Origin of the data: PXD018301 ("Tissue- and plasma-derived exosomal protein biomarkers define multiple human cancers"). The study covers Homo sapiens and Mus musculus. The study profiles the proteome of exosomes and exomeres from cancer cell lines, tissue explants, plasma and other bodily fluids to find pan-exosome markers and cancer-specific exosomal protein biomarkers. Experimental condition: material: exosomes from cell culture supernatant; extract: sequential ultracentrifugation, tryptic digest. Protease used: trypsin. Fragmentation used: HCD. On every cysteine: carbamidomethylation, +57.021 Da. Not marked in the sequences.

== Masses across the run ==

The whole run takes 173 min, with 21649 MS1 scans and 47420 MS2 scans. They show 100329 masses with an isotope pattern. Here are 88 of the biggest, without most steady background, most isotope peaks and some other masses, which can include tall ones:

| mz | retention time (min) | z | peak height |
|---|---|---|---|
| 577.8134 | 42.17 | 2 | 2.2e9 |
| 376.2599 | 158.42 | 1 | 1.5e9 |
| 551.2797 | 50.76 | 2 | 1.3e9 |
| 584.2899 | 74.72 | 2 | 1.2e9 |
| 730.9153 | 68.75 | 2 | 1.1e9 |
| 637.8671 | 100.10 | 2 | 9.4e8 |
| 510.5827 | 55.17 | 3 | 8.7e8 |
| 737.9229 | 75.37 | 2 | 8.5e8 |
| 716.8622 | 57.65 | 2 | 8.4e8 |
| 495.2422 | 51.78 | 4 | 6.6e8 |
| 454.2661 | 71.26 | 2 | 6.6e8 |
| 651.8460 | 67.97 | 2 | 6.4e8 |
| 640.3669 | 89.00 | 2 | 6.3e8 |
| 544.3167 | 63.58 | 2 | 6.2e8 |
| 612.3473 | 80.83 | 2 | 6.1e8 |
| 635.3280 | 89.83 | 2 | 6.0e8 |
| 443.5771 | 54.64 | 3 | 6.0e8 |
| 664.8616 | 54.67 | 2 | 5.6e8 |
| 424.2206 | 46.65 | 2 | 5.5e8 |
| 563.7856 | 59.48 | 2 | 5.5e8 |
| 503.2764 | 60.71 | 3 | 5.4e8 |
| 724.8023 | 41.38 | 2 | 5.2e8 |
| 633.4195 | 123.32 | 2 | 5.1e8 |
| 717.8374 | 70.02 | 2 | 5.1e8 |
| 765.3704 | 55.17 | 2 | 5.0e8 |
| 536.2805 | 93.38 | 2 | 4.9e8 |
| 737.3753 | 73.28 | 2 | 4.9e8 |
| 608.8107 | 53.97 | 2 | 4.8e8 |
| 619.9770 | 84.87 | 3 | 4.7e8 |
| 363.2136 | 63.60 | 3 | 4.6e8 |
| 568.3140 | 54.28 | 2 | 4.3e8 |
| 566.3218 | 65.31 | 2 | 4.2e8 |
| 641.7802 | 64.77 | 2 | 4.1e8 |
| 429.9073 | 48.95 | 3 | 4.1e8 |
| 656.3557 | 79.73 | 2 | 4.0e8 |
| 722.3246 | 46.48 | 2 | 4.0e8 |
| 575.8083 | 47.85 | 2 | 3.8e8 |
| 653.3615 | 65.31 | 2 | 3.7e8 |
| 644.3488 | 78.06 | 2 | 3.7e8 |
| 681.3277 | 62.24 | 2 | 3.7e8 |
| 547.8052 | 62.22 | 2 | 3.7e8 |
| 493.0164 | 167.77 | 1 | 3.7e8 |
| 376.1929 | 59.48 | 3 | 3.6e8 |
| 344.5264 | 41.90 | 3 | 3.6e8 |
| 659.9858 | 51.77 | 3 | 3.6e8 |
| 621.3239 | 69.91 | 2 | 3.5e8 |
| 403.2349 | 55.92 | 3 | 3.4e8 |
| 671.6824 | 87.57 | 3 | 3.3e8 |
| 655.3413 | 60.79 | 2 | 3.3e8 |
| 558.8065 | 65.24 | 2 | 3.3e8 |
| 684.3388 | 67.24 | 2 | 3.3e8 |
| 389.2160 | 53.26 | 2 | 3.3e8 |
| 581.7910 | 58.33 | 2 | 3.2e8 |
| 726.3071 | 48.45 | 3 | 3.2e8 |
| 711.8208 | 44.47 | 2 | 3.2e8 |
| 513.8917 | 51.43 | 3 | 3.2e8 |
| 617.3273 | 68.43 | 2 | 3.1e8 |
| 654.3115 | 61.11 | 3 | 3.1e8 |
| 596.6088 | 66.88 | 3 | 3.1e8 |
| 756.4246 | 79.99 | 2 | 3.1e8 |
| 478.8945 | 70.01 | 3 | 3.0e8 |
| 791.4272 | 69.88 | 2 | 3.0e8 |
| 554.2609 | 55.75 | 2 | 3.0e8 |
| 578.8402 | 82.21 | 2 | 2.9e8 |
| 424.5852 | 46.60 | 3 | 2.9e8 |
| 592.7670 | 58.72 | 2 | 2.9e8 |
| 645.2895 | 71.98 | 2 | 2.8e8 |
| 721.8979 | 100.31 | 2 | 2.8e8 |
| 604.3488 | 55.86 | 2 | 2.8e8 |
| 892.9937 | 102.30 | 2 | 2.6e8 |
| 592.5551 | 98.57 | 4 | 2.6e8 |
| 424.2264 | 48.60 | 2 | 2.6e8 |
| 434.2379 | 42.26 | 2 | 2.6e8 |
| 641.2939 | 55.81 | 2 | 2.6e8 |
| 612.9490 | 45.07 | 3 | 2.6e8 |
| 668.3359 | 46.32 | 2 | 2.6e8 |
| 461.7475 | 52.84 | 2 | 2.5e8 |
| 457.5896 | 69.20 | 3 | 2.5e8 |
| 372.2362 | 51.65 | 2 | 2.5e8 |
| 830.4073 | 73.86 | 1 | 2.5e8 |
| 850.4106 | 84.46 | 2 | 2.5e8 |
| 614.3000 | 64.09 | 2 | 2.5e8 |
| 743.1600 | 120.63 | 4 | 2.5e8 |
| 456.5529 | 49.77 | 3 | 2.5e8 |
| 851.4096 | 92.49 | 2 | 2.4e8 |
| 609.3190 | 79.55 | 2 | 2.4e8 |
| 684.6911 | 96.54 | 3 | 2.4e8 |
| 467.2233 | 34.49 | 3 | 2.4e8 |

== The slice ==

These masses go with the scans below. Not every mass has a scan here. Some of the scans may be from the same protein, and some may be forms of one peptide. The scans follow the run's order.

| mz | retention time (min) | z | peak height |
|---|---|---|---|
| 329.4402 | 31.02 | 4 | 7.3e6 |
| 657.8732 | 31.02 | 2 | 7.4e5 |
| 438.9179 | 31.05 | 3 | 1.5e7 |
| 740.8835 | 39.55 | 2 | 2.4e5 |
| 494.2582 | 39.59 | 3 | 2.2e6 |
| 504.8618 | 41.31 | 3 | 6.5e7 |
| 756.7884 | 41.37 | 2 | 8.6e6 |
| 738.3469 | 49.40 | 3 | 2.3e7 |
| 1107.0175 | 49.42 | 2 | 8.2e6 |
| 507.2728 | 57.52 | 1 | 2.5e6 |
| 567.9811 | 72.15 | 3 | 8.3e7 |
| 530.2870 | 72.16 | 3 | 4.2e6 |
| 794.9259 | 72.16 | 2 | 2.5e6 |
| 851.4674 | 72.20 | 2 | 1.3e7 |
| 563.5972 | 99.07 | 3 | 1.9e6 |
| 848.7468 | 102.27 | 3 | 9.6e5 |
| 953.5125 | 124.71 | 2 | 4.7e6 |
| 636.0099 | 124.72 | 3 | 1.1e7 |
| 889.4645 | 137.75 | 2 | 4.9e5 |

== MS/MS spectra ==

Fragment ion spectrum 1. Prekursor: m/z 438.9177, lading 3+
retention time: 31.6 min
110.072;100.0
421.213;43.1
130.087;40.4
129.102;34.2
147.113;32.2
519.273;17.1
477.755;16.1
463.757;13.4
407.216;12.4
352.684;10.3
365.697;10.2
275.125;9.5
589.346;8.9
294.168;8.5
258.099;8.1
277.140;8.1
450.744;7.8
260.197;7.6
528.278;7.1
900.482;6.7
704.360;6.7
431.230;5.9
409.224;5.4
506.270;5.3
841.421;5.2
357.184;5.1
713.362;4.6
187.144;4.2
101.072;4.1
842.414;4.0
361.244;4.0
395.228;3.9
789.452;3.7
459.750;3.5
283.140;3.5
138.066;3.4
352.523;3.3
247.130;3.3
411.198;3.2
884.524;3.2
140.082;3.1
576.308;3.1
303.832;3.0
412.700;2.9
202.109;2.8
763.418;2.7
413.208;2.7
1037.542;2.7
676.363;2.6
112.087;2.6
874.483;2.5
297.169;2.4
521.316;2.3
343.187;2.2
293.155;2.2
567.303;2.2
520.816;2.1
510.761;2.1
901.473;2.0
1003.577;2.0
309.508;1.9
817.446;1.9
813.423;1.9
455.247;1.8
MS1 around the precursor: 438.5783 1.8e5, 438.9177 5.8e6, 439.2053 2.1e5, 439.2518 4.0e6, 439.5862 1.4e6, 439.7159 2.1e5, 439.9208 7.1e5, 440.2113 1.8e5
First choice: HHRPGQQITLK
Chance of being right: 99%
Protein: Complement C3 (C3, Q2UVX4, Bos taurus), a common contaminant
Peak annotations: Imm-H at 110.072 | b7^2 at 421.213 | y1-NH3 at 130.087 | y1-H2O at 129.102 | y1 at 147.113 | b9-H2O^2 at 519.273 | b8^2 at 477.755 | b2 at 275.125 | y10^2 at 589.346 | HR internal at 294.168 | y2 at 260.197 | b4 at 528.278 | b3 at 431.230 | b7 at 841.421 | b6^2 at 357.184 | b6 at 713.362 | Imm-Q at 101.072 | y3 at 361.244 | PGQ internal at 283.140 | b2^2 at 138.066 | a2 at 247.130 | PGQQ internal at 411.198 | y8 at 884.524 | b10-NH3^2 at 576.308 | b7-NH3^2 at 412.700 | b9-H2O at 1037.542 | Imm-R-NH3 at 112.087 | y9^2 iso1 at 521.316 | b5^2 at 293.155 | y9^2 at 520.816 | a7 at 813.423

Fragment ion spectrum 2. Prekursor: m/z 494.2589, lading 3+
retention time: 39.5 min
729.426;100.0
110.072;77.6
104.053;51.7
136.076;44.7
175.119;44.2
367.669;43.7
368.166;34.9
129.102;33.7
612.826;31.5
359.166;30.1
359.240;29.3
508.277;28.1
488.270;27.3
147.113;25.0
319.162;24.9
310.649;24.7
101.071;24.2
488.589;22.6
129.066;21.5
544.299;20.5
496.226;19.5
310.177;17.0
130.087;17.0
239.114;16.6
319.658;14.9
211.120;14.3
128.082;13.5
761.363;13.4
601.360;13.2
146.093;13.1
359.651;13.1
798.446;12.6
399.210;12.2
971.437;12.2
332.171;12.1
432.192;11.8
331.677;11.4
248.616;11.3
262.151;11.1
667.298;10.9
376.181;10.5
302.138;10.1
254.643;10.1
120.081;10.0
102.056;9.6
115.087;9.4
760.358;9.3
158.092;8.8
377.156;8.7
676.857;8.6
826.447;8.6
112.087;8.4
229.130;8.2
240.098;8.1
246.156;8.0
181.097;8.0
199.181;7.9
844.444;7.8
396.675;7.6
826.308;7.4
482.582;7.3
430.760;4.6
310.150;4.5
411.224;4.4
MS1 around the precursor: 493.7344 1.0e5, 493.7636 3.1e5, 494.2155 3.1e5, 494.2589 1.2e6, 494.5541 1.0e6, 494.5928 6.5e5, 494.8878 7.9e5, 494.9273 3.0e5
First choice: QQHSRDGALELAR
Chance of being right: 99%
Protein: Complement C3 (C3, Q2UVX4, Bos taurus), a common contaminant
Peak annotations: y7 at 729.426 | Imm-H at 110.072 | y1 at 175.119 | b6-H2O^2 at 367.669 | b6-NH3^2 at 368.166 | y11^2 at 612.826 | SRD internal at 359.166 | y3 at 359.240 | b5^2 at 319.162 | b5-NH3^2 at 310.649 | a1 at 101.071 | GA internal at 129.066 | y10^2 at 544.299 | HSRD internal at 496.226 | b2-H2O at 239.114 | b8-NH3^2 at 432.192 | Imm-E at 102.056 | y1-NH3 at 158.092 | b3-NH3 at 377.156 | y12^2 at 676.857 | y8-H2O at 826.447 | Imm-R-NH3 at 112.087 | a2 at 229.130 | b2-NH3 at 240.098 | y2 at 246.156 | b7-NH3^2 at 396.675

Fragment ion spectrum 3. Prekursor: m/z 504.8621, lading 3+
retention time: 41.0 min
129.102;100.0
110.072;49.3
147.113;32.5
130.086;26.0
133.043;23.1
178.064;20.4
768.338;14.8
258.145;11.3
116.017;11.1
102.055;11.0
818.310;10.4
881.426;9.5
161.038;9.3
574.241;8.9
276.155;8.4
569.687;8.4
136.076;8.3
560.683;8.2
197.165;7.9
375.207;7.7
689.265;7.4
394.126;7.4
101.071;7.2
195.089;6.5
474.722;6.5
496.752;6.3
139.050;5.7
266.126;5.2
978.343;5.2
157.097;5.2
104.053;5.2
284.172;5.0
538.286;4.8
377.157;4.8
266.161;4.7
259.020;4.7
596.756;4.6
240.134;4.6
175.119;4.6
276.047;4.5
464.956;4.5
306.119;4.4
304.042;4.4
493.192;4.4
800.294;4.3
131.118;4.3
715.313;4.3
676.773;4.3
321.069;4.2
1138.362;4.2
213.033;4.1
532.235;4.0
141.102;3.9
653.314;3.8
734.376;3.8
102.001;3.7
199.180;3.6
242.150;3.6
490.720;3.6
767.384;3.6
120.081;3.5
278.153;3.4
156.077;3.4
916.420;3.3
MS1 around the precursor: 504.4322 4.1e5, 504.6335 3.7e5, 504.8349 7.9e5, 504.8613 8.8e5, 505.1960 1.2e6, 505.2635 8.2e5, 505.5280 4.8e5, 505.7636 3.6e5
First choice: CCEDGMRDNPMK
Chance of being right: 99%
Protein: Complement C3 (C3, Q2UVX4, Bos taurus), a common contaminant
Peak annotations: y1-H2O at 129.102 | y1 at 147.113 | y1-NH3 at 130.086 | a1 at 133.043 | Imm-E at 102.055 | b9^2 at 569.687 | b9-H2O^2 at 560.683 | y3 at 375.207 | y8^2 at 474.722 | Imm-M at 104.053 | y10^2 at 596.756 | y11^2 at 676.773 | b2 at 321.069 | b9 at 1138.362 | y9^2 at 532.235 | y2 at 278.153

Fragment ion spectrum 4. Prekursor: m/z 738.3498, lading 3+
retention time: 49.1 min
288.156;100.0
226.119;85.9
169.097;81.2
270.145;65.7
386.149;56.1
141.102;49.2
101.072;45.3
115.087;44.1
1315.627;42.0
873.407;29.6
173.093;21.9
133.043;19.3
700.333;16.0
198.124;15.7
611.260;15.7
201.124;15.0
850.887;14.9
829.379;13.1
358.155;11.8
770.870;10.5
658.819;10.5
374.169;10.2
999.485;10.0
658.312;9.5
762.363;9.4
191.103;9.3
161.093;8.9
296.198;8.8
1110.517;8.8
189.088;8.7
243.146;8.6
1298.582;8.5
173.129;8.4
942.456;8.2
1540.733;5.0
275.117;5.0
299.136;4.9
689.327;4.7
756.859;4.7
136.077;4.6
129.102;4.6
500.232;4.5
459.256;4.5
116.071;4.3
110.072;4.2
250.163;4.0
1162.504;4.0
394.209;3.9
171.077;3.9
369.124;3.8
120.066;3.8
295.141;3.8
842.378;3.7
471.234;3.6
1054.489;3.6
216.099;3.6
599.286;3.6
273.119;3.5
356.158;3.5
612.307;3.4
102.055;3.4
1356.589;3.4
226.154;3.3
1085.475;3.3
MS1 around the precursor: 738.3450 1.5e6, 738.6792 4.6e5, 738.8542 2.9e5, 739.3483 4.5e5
First choice: TSQGLETQQRADPQCPQPAT
Chance of being right: 90%
Protein: Complement C3 (C3, Q2UVX4, Bos taurus), a common contaminant
Peak annotations: y3 at 288.156 | y3-H2O at 270.145 | PQC internal at 386.149 | Imm-Q at 101.072 | b12 at 1315.627 | y2-H2O at 173.093 | Imm-C(cam) at 133.043 | PQCPQ internal at 611.260 | b15^2 at 850.887 | b14^2 at 770.870 | b12^2 iso1 at 658.819 | b4 at 374.169 | b12^2 at 658.312 | b14-NH3^2 at 762.363 | y2 at 191.103 | a2 at 161.093 | b2 at 189.088 | b12-NH3 at 1298.582 | b14 at 1540.733 | b3-H2O at 299.136 | PQPA internal at 394.209 | b2-H2O at 171.077 | y1 at 120.066 | b15-NH3^2 at 842.378 | QRAD internal at 471.234 | SQG internal at 273.119 | b4-H2O at 356.158 | y1-H2O at 102.055

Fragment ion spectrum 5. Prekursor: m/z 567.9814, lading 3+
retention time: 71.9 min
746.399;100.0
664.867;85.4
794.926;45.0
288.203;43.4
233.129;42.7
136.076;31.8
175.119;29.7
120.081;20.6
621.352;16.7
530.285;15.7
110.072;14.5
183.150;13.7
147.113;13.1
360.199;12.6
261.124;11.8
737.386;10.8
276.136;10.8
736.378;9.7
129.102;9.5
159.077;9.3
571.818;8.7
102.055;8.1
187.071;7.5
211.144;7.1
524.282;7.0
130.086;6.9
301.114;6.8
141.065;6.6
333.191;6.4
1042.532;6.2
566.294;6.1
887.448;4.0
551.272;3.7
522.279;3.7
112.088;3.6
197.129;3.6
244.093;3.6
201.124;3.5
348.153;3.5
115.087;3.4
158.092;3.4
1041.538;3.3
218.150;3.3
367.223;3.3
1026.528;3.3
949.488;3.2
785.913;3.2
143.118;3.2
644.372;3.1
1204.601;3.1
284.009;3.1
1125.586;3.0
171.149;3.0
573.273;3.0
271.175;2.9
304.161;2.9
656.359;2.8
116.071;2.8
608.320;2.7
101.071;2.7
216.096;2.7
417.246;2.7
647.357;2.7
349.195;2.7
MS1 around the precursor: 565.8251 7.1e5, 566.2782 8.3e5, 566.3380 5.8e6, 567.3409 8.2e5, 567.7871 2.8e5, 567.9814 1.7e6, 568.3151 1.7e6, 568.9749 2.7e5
First choice: LPYSVVRNEQVEIR
Chance of being right: 99%
Protein: Complement C3 (C3, Q2UVX4, Bos taurus), a common contaminant
Peak annotations: y12^2 at 746.399 | y11^2 at 664.867 | y13^2 at 794.926 | y2 at 288.203 | PY-CO internal at 233.129 | Imm-Y at 136.076 | y1 at 175.119 | y10^2 at 621.352 | y13^3 at 530.285 | a2 at 183.150 | PY internal at 261.124 | y9^2 at 571.818 | Imm-E at 102.055 | b2 at 211.144 | y8^2 at 522.279 | Imm-R-NH3 at 112.088 | NE internal at 244.093 | PYS internal at 348.153 | y1-NH3 at 158.092 | b9-NH3 at 1041.538 | y8-NH3 at 1026.528 | y13-H2O^2 at 785.913 | y5 at 644.372 | y2-NH3 at 271.175 | y11-NH3^2 at 656.359 | Imm-Q at 101.071 | NE-CO internal at 216.096 | y3 at 417.246

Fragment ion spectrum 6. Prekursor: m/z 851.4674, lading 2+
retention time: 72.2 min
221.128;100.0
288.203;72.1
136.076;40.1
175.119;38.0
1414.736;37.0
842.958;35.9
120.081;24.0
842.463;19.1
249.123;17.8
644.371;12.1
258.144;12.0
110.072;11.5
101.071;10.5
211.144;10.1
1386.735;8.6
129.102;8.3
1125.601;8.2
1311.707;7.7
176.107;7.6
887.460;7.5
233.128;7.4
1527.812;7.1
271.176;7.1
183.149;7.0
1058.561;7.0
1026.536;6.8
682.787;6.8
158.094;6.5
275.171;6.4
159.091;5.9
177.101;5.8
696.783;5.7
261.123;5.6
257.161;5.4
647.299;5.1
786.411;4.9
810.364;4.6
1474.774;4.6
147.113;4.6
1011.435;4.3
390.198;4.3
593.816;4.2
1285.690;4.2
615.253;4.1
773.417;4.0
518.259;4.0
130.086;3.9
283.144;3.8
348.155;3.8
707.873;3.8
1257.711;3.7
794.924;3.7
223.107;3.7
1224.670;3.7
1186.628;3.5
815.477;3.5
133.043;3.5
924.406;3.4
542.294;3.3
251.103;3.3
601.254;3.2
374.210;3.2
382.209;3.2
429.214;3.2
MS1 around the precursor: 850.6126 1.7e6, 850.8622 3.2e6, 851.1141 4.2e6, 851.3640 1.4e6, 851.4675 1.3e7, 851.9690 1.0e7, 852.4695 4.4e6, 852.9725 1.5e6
The same neutral mass as scan 5, in a different charge state and at about the same time. The peaks in common include that scan's b2, y1, y2, y5 and y13^2.
First choice: LPYSVVRNEQVEIR
Chance of being right: 99%
Protein: Complement C3 (C3, Q2UVX4, Bos taurus), a common contaminant
Peak annotations: y2 at 288.203 | Imm-Y at 136.076 | y1 at 175.119 | b12 at 1414.736 | precursor-NH3^2 at 842.958 | precursor-H2O^2 at 842.463 | y5 at 644.371 | Imm-Q at 101.071 | b2 at 211.144 | a12 at 1386.735 | y9-NH3 at 1125.601 | y11-NH3 at 1311.707 | y7 at 887.460 | PY-CO internal at 233.128 | b13 at 1527.812 | y2-NH3 at 271.176 | a2 at 183.149 | b9 at 1058.561 | y8-NH3 at 1026.536 | y1-NH3 at 158.094 | PY internal at 261.123 | y13-NH3^2 at 786.411 | y12-NH3 at 1474.774 | b10^2 at 593.816 | b11 at 1285.690 | y6 at 773.417 | PYS internal at 348.155 | b12^2 at 707.873 | y13^2 at 794.924 | YS-CO internal at 223.107 | y10-NH3 at 1224.670 | b10 at 1186.628 | b7 at 815.477 | b5-H2O at 542.294 | YS internal at 251.103 | b3 at 374.210

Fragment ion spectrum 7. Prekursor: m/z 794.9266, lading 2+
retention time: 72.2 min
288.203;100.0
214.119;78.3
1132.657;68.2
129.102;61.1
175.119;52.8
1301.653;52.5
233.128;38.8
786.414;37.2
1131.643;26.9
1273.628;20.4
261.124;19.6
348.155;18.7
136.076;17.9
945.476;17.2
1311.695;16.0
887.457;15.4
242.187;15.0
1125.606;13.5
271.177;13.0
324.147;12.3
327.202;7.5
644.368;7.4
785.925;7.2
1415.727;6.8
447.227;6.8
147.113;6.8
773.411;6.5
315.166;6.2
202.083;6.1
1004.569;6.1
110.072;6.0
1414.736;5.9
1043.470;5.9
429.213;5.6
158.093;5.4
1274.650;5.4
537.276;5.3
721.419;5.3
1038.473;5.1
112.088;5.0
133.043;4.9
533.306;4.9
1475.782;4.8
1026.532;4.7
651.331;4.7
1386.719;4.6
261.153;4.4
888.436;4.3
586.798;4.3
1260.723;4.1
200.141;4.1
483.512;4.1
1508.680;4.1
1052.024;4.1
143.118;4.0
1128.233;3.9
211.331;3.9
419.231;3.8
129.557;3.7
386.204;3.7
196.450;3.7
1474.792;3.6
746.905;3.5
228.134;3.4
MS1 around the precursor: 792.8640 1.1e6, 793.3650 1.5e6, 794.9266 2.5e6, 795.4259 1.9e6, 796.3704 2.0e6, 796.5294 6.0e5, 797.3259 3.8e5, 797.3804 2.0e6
Against scan 6, this peptide measures about 113.08 Da lighter. Shared peaks include that scan's y1, y2, y5, y6 and y7. Shifted by that mass, divided by the ion's charge: scan 6's b3 to 261.124 (b2 here), b9 to 945.476 (b8 here), b10^2 to 537.276 (b9^2 here), b12 to 1301.653 (b11 here), b12^2 to 651.331 (b11^2 here).
First choice: PYSVVRNEQVEIR
Chance of being right: 99%
Protein: Complement C3 (C3, Q2UVX4, Bos taurus), a common contaminant
Peak annotations: y2 at 288.203 | y1 at 175.119 | b11 at 1301.653 | a2 at 233.128 | precursor-NH3^2 at 786.414 | b2 at 261.124 | b3 at 348.155 | Imm-Y at 136.076 | b8 at 945.476 | y11-NH3 at 1311.695 | y7 at 887.457 | y9-NH3 at 1125.606 | y2-NH3 at 271.177 | y5 at 644.368 | precursor-H2O^2 at 785.925 | b4 at 447.227 | y6 at 773.411 | b12 at 1414.736 | b4-H2O at 429.213 | y1-NH3 at 158.093 | b9^2 at 537.276 | Imm-R-NH3 at 112.088 | y8-NH3 at 1026.532 | b11^2 at 651.331 | b10^2 at 586.798 | QV-CO internal at 200.141 | a4 at 419.231 | y12-NH3 at 1474.792 | QV internal at 228.134

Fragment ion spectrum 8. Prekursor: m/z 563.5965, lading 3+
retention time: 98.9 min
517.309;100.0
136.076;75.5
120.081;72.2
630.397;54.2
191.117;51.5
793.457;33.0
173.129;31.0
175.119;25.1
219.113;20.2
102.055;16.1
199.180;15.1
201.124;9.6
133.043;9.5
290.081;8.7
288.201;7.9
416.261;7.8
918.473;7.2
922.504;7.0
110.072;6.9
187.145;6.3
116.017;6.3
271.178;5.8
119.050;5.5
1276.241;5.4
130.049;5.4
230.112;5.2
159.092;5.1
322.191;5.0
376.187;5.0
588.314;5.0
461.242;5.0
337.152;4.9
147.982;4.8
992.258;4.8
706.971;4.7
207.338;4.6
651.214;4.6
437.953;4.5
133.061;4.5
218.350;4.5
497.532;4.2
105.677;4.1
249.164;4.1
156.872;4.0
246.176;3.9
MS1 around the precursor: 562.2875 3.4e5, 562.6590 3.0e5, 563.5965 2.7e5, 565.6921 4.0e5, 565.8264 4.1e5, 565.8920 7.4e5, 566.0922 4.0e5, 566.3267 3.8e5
First choice: AFLDCCEYITQLR
Chance of being right: 99%
Protein: Complement C3 (C3, Q2UVX4, Bos taurus), a common contaminant
Peak annotations: y4 at 517.309 | Imm-Y at 136.076 | Imm-F at 120.081 | y5 at 630.397 | a2 at 191.117 | y6 at 793.457 | y1 at 175.119 | b2 at 219.113 | Imm-E at 102.055 | Imm-C(cam) at 133.043 | CE internal at 290.081 | y2 at 288.201 | y3 at 416.261 | y7 at 922.504 | y2-NH3 at 271.178 | TQ internal at 230.112 | FLD internal at 376.187

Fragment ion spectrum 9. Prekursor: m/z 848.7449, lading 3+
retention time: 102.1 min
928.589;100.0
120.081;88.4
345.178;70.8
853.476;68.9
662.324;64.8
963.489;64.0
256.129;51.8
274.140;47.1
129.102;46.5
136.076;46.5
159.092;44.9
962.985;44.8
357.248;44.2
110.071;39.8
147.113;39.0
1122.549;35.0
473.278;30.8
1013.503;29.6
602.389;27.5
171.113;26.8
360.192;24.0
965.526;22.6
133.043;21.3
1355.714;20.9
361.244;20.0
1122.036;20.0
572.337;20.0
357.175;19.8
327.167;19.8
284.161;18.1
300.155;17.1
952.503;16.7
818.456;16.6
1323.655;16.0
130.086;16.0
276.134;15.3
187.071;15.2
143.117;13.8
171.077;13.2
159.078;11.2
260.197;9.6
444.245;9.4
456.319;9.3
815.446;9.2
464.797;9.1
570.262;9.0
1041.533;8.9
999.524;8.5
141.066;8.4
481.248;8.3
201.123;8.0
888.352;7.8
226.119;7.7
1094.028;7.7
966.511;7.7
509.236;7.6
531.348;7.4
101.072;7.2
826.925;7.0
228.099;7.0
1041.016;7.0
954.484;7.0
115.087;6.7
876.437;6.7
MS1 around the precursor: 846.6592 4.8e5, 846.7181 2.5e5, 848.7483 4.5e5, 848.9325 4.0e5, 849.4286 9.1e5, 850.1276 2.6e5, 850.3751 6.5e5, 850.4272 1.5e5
First choice: ADIGCTPGSGRN(+0.98)YAGVFTDAGLTLK with an M+2 precursor
Chance of being right: 90%
Protein: Complement C3 (C3, Q2UVX4, Bos taurus), a common contaminant
Peak annotations: Imm-F at 120.081 | y19^2 iso1 at 963.489 | TPG internal at 256.129 | y1-H2O at 129.102 | Imm-Y at 136.076 | y19^2 at 962.985 | y1 at 147.113 | y20^2 at 1013.503 | y6 at 602.389 | y9 at 965.526 | Imm-C(cam) at 133.043 | y13 at 1355.714 | y3 at 361.244 | y22^2 at 1122.036 | b4 at 357.175 | b3 at 300.155 | y8 at 818.456 | y1-NH3 at 130.086 | b2 at 187.071 | a2 at 159.078 | y2 at 260.197 | y4-H2O at 456.319 | PGSGRN(+0.98) internal at 570.262 | y5 at 531.348 | y19-NH3^2 at 954.484

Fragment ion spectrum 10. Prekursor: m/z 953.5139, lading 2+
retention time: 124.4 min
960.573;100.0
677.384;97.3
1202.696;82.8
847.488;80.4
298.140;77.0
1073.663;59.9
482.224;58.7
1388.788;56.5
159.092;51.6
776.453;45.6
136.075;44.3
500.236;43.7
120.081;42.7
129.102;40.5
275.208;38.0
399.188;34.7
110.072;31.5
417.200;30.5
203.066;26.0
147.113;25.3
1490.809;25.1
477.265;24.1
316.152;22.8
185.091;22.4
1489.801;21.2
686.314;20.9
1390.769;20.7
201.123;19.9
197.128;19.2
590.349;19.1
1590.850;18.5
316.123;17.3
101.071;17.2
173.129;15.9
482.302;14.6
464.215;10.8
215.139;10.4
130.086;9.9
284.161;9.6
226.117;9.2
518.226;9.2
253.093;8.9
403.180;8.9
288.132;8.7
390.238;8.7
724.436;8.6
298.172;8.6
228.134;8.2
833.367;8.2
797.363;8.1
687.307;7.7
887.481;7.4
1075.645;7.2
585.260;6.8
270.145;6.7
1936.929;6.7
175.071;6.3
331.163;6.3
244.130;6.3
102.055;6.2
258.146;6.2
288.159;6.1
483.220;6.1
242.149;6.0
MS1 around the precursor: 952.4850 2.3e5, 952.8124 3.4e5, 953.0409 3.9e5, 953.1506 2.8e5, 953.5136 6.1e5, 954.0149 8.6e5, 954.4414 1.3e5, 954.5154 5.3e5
First choice: DSITTWEILAVSLSDKK
Chance of being right: 99%
Protein: Complement C3 (C3, Q2UVX4, Bos taurus), a common contaminant
Peak annotations: y9 at 960.573 | y6 at 677.384 | y11 at 1202.696 | y8 at 847.488 | b3-H2O at 298.140 | y10 at 1073.663 | y12 at 1388.788 | Imm-W at 159.092 | y7 at 776.453 | b5-H2O at 500.236 | y1-H2O at 129.102 | y2 at 275.208 | b4-H2O at 399.188 | b4 at 417.200 | b2 at 203.066 | y1 at 147.113 | y13 iso1 at 1490.809 | y4 at 477.265 | b3 at 316.152 | y13 at 1489.801 | b6-H2O at 686.314 | SI internal at 201.123 | IT-H2O internal at 197.128 | y5 at 590.349 | y14 at 1590.850 | SI-CO internal at 173.129 | IT internal at 215.139 | y1-NH3 at 130.086 | TTWE internal at 518.226 | SLSD internal at 403.180 | TW internal at 288.132 | y3 at 390.238 | b7 at 833.367 | y16-NH3^2 at 887.481 | a2 at 175.071 | SDK internal at 331.163 | DK internal at 244.130 | Imm-E at 102.055 | AVS internal at 258.146 | a3 at 288.159

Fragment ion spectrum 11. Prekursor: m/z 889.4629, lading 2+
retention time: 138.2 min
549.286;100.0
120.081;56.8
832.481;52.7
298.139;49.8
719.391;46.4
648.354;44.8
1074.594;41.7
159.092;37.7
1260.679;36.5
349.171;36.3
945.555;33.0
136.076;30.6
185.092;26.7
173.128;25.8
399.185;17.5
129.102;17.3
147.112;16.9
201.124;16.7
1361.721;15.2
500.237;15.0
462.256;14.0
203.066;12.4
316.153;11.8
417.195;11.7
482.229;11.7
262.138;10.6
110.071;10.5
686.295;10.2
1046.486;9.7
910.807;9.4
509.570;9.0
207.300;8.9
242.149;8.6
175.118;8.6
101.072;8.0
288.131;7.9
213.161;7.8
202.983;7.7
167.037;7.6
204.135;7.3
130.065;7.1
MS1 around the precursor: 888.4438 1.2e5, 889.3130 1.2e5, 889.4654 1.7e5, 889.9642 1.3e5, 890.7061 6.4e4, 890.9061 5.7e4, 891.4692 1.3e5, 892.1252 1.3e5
Against scan 10, this peptide measures about 128.10 Da lighter. Shared peaks include scan 10's b2, b3, b4 and y1. Shifted by that mass: scan 10's y3 to 262.138 (y2 here), y4 to 349.171 (y3 here), y5 to 462.256 (y4 here), y6 to 549.286 (y5 here), y7 to 648.354 (y6 here).
First choice: DSITTWEILAVSLSDK
Chance of being right: 99%
Protein: Complement C3 (C3, Q2UVX4, Bos taurus), a common contaminant
Peak annotations: y5 at 549.286 | y8 at 832.481 | b3-H2O at 298.139 | y7 at 719.391 | y6 at 648.354 | y10 at 1074.594 | Imm-W at 159.092 | y11 at 1260.679 | y3 at 349.171 | y9 at 945.555 | SI-CO internal at 173.128 | b4-H2O at 399.185 | y1-H2O at 129.102 | y1 at 147.112 | SI internal at 201.124 | y12 at 1361.721 | b5-H2O at 500.237 | y4 at 462.256 | b2 at 203.066 | b3 at 316.153 | b4 at 417.195 | y2 at 262.138 | TW internal at 288.131

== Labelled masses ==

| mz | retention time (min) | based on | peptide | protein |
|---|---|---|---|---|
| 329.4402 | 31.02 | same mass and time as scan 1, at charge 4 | HHRPGQQITLK | C3 of Bos taurus, a contaminant |
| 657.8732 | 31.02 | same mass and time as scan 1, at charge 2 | HHRPGQQITLK | C3 of Bos taurus, a contaminant |
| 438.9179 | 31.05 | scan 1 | HHRPGQQITLK | C3 of Bos taurus, a contaminant |
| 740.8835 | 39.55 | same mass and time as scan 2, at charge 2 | QQHSRDGALELAR | C3 of Bos taurus, a contaminant |
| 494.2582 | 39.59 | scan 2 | QQHSRDGALELAR | C3 of Bos taurus, a contaminant |
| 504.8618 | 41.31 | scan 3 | CCEDGMRDNPMK | C3 of Bos taurus, a contaminant |
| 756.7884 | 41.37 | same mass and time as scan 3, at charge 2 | CCEDGMRDNPMK | C3 of Bos taurus, a contaminant |
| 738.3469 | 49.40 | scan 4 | TSQGLETQQRADPQCPQPAT | C3 of Bos taurus, a contaminant |
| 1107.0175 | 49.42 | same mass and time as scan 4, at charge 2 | TSQGLETQQRADPQCPQPAT | C3 of Bos taurus, a contaminant |
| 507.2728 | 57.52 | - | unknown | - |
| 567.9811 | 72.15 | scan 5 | LPYSVVRNEQVEIR | C3 of Bos taurus, a contaminant |
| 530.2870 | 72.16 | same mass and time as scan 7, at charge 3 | PYSVVRNEQVEIR | C3 of Bos taurus, a contaminant |
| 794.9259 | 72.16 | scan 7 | PYSVVRNEQVEIR | C3 of Bos taurus, a contaminant |
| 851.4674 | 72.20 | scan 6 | LPYSVVRNEQVEIR | C3 of Bos taurus, a contaminant |
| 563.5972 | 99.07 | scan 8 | AFLDCCEYITQLR | C3 of Bos taurus, a contaminant |
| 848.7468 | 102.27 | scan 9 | ADIGCTPGSGRN(+0.98)YAGVFTDAGLTLK with an M+2 precursor | C3 of Bos taurus, a contaminant |
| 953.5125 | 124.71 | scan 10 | DSITTWEILAVSLSDKK | C3 of Bos taurus, a contaminant |
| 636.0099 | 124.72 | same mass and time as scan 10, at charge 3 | DSITTWEILAVSLSDKK | C3 of Bos taurus, a contaminant |
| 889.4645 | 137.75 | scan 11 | DSITTWEILAVSLSDK | C3 of Bos taurus, a contaminant |

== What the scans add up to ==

- Scans 1, 2, 3, 4, 5, 6, 7, 8, 9, 10 and 11: 10 peptides of Complement C3 (C3, Q2UVX4, Bos taurus), a common contaminant. These scans cover residues 572-582, 621-665, 691-702, 721-746, 796-812 and 834-847 of its 1661 residues.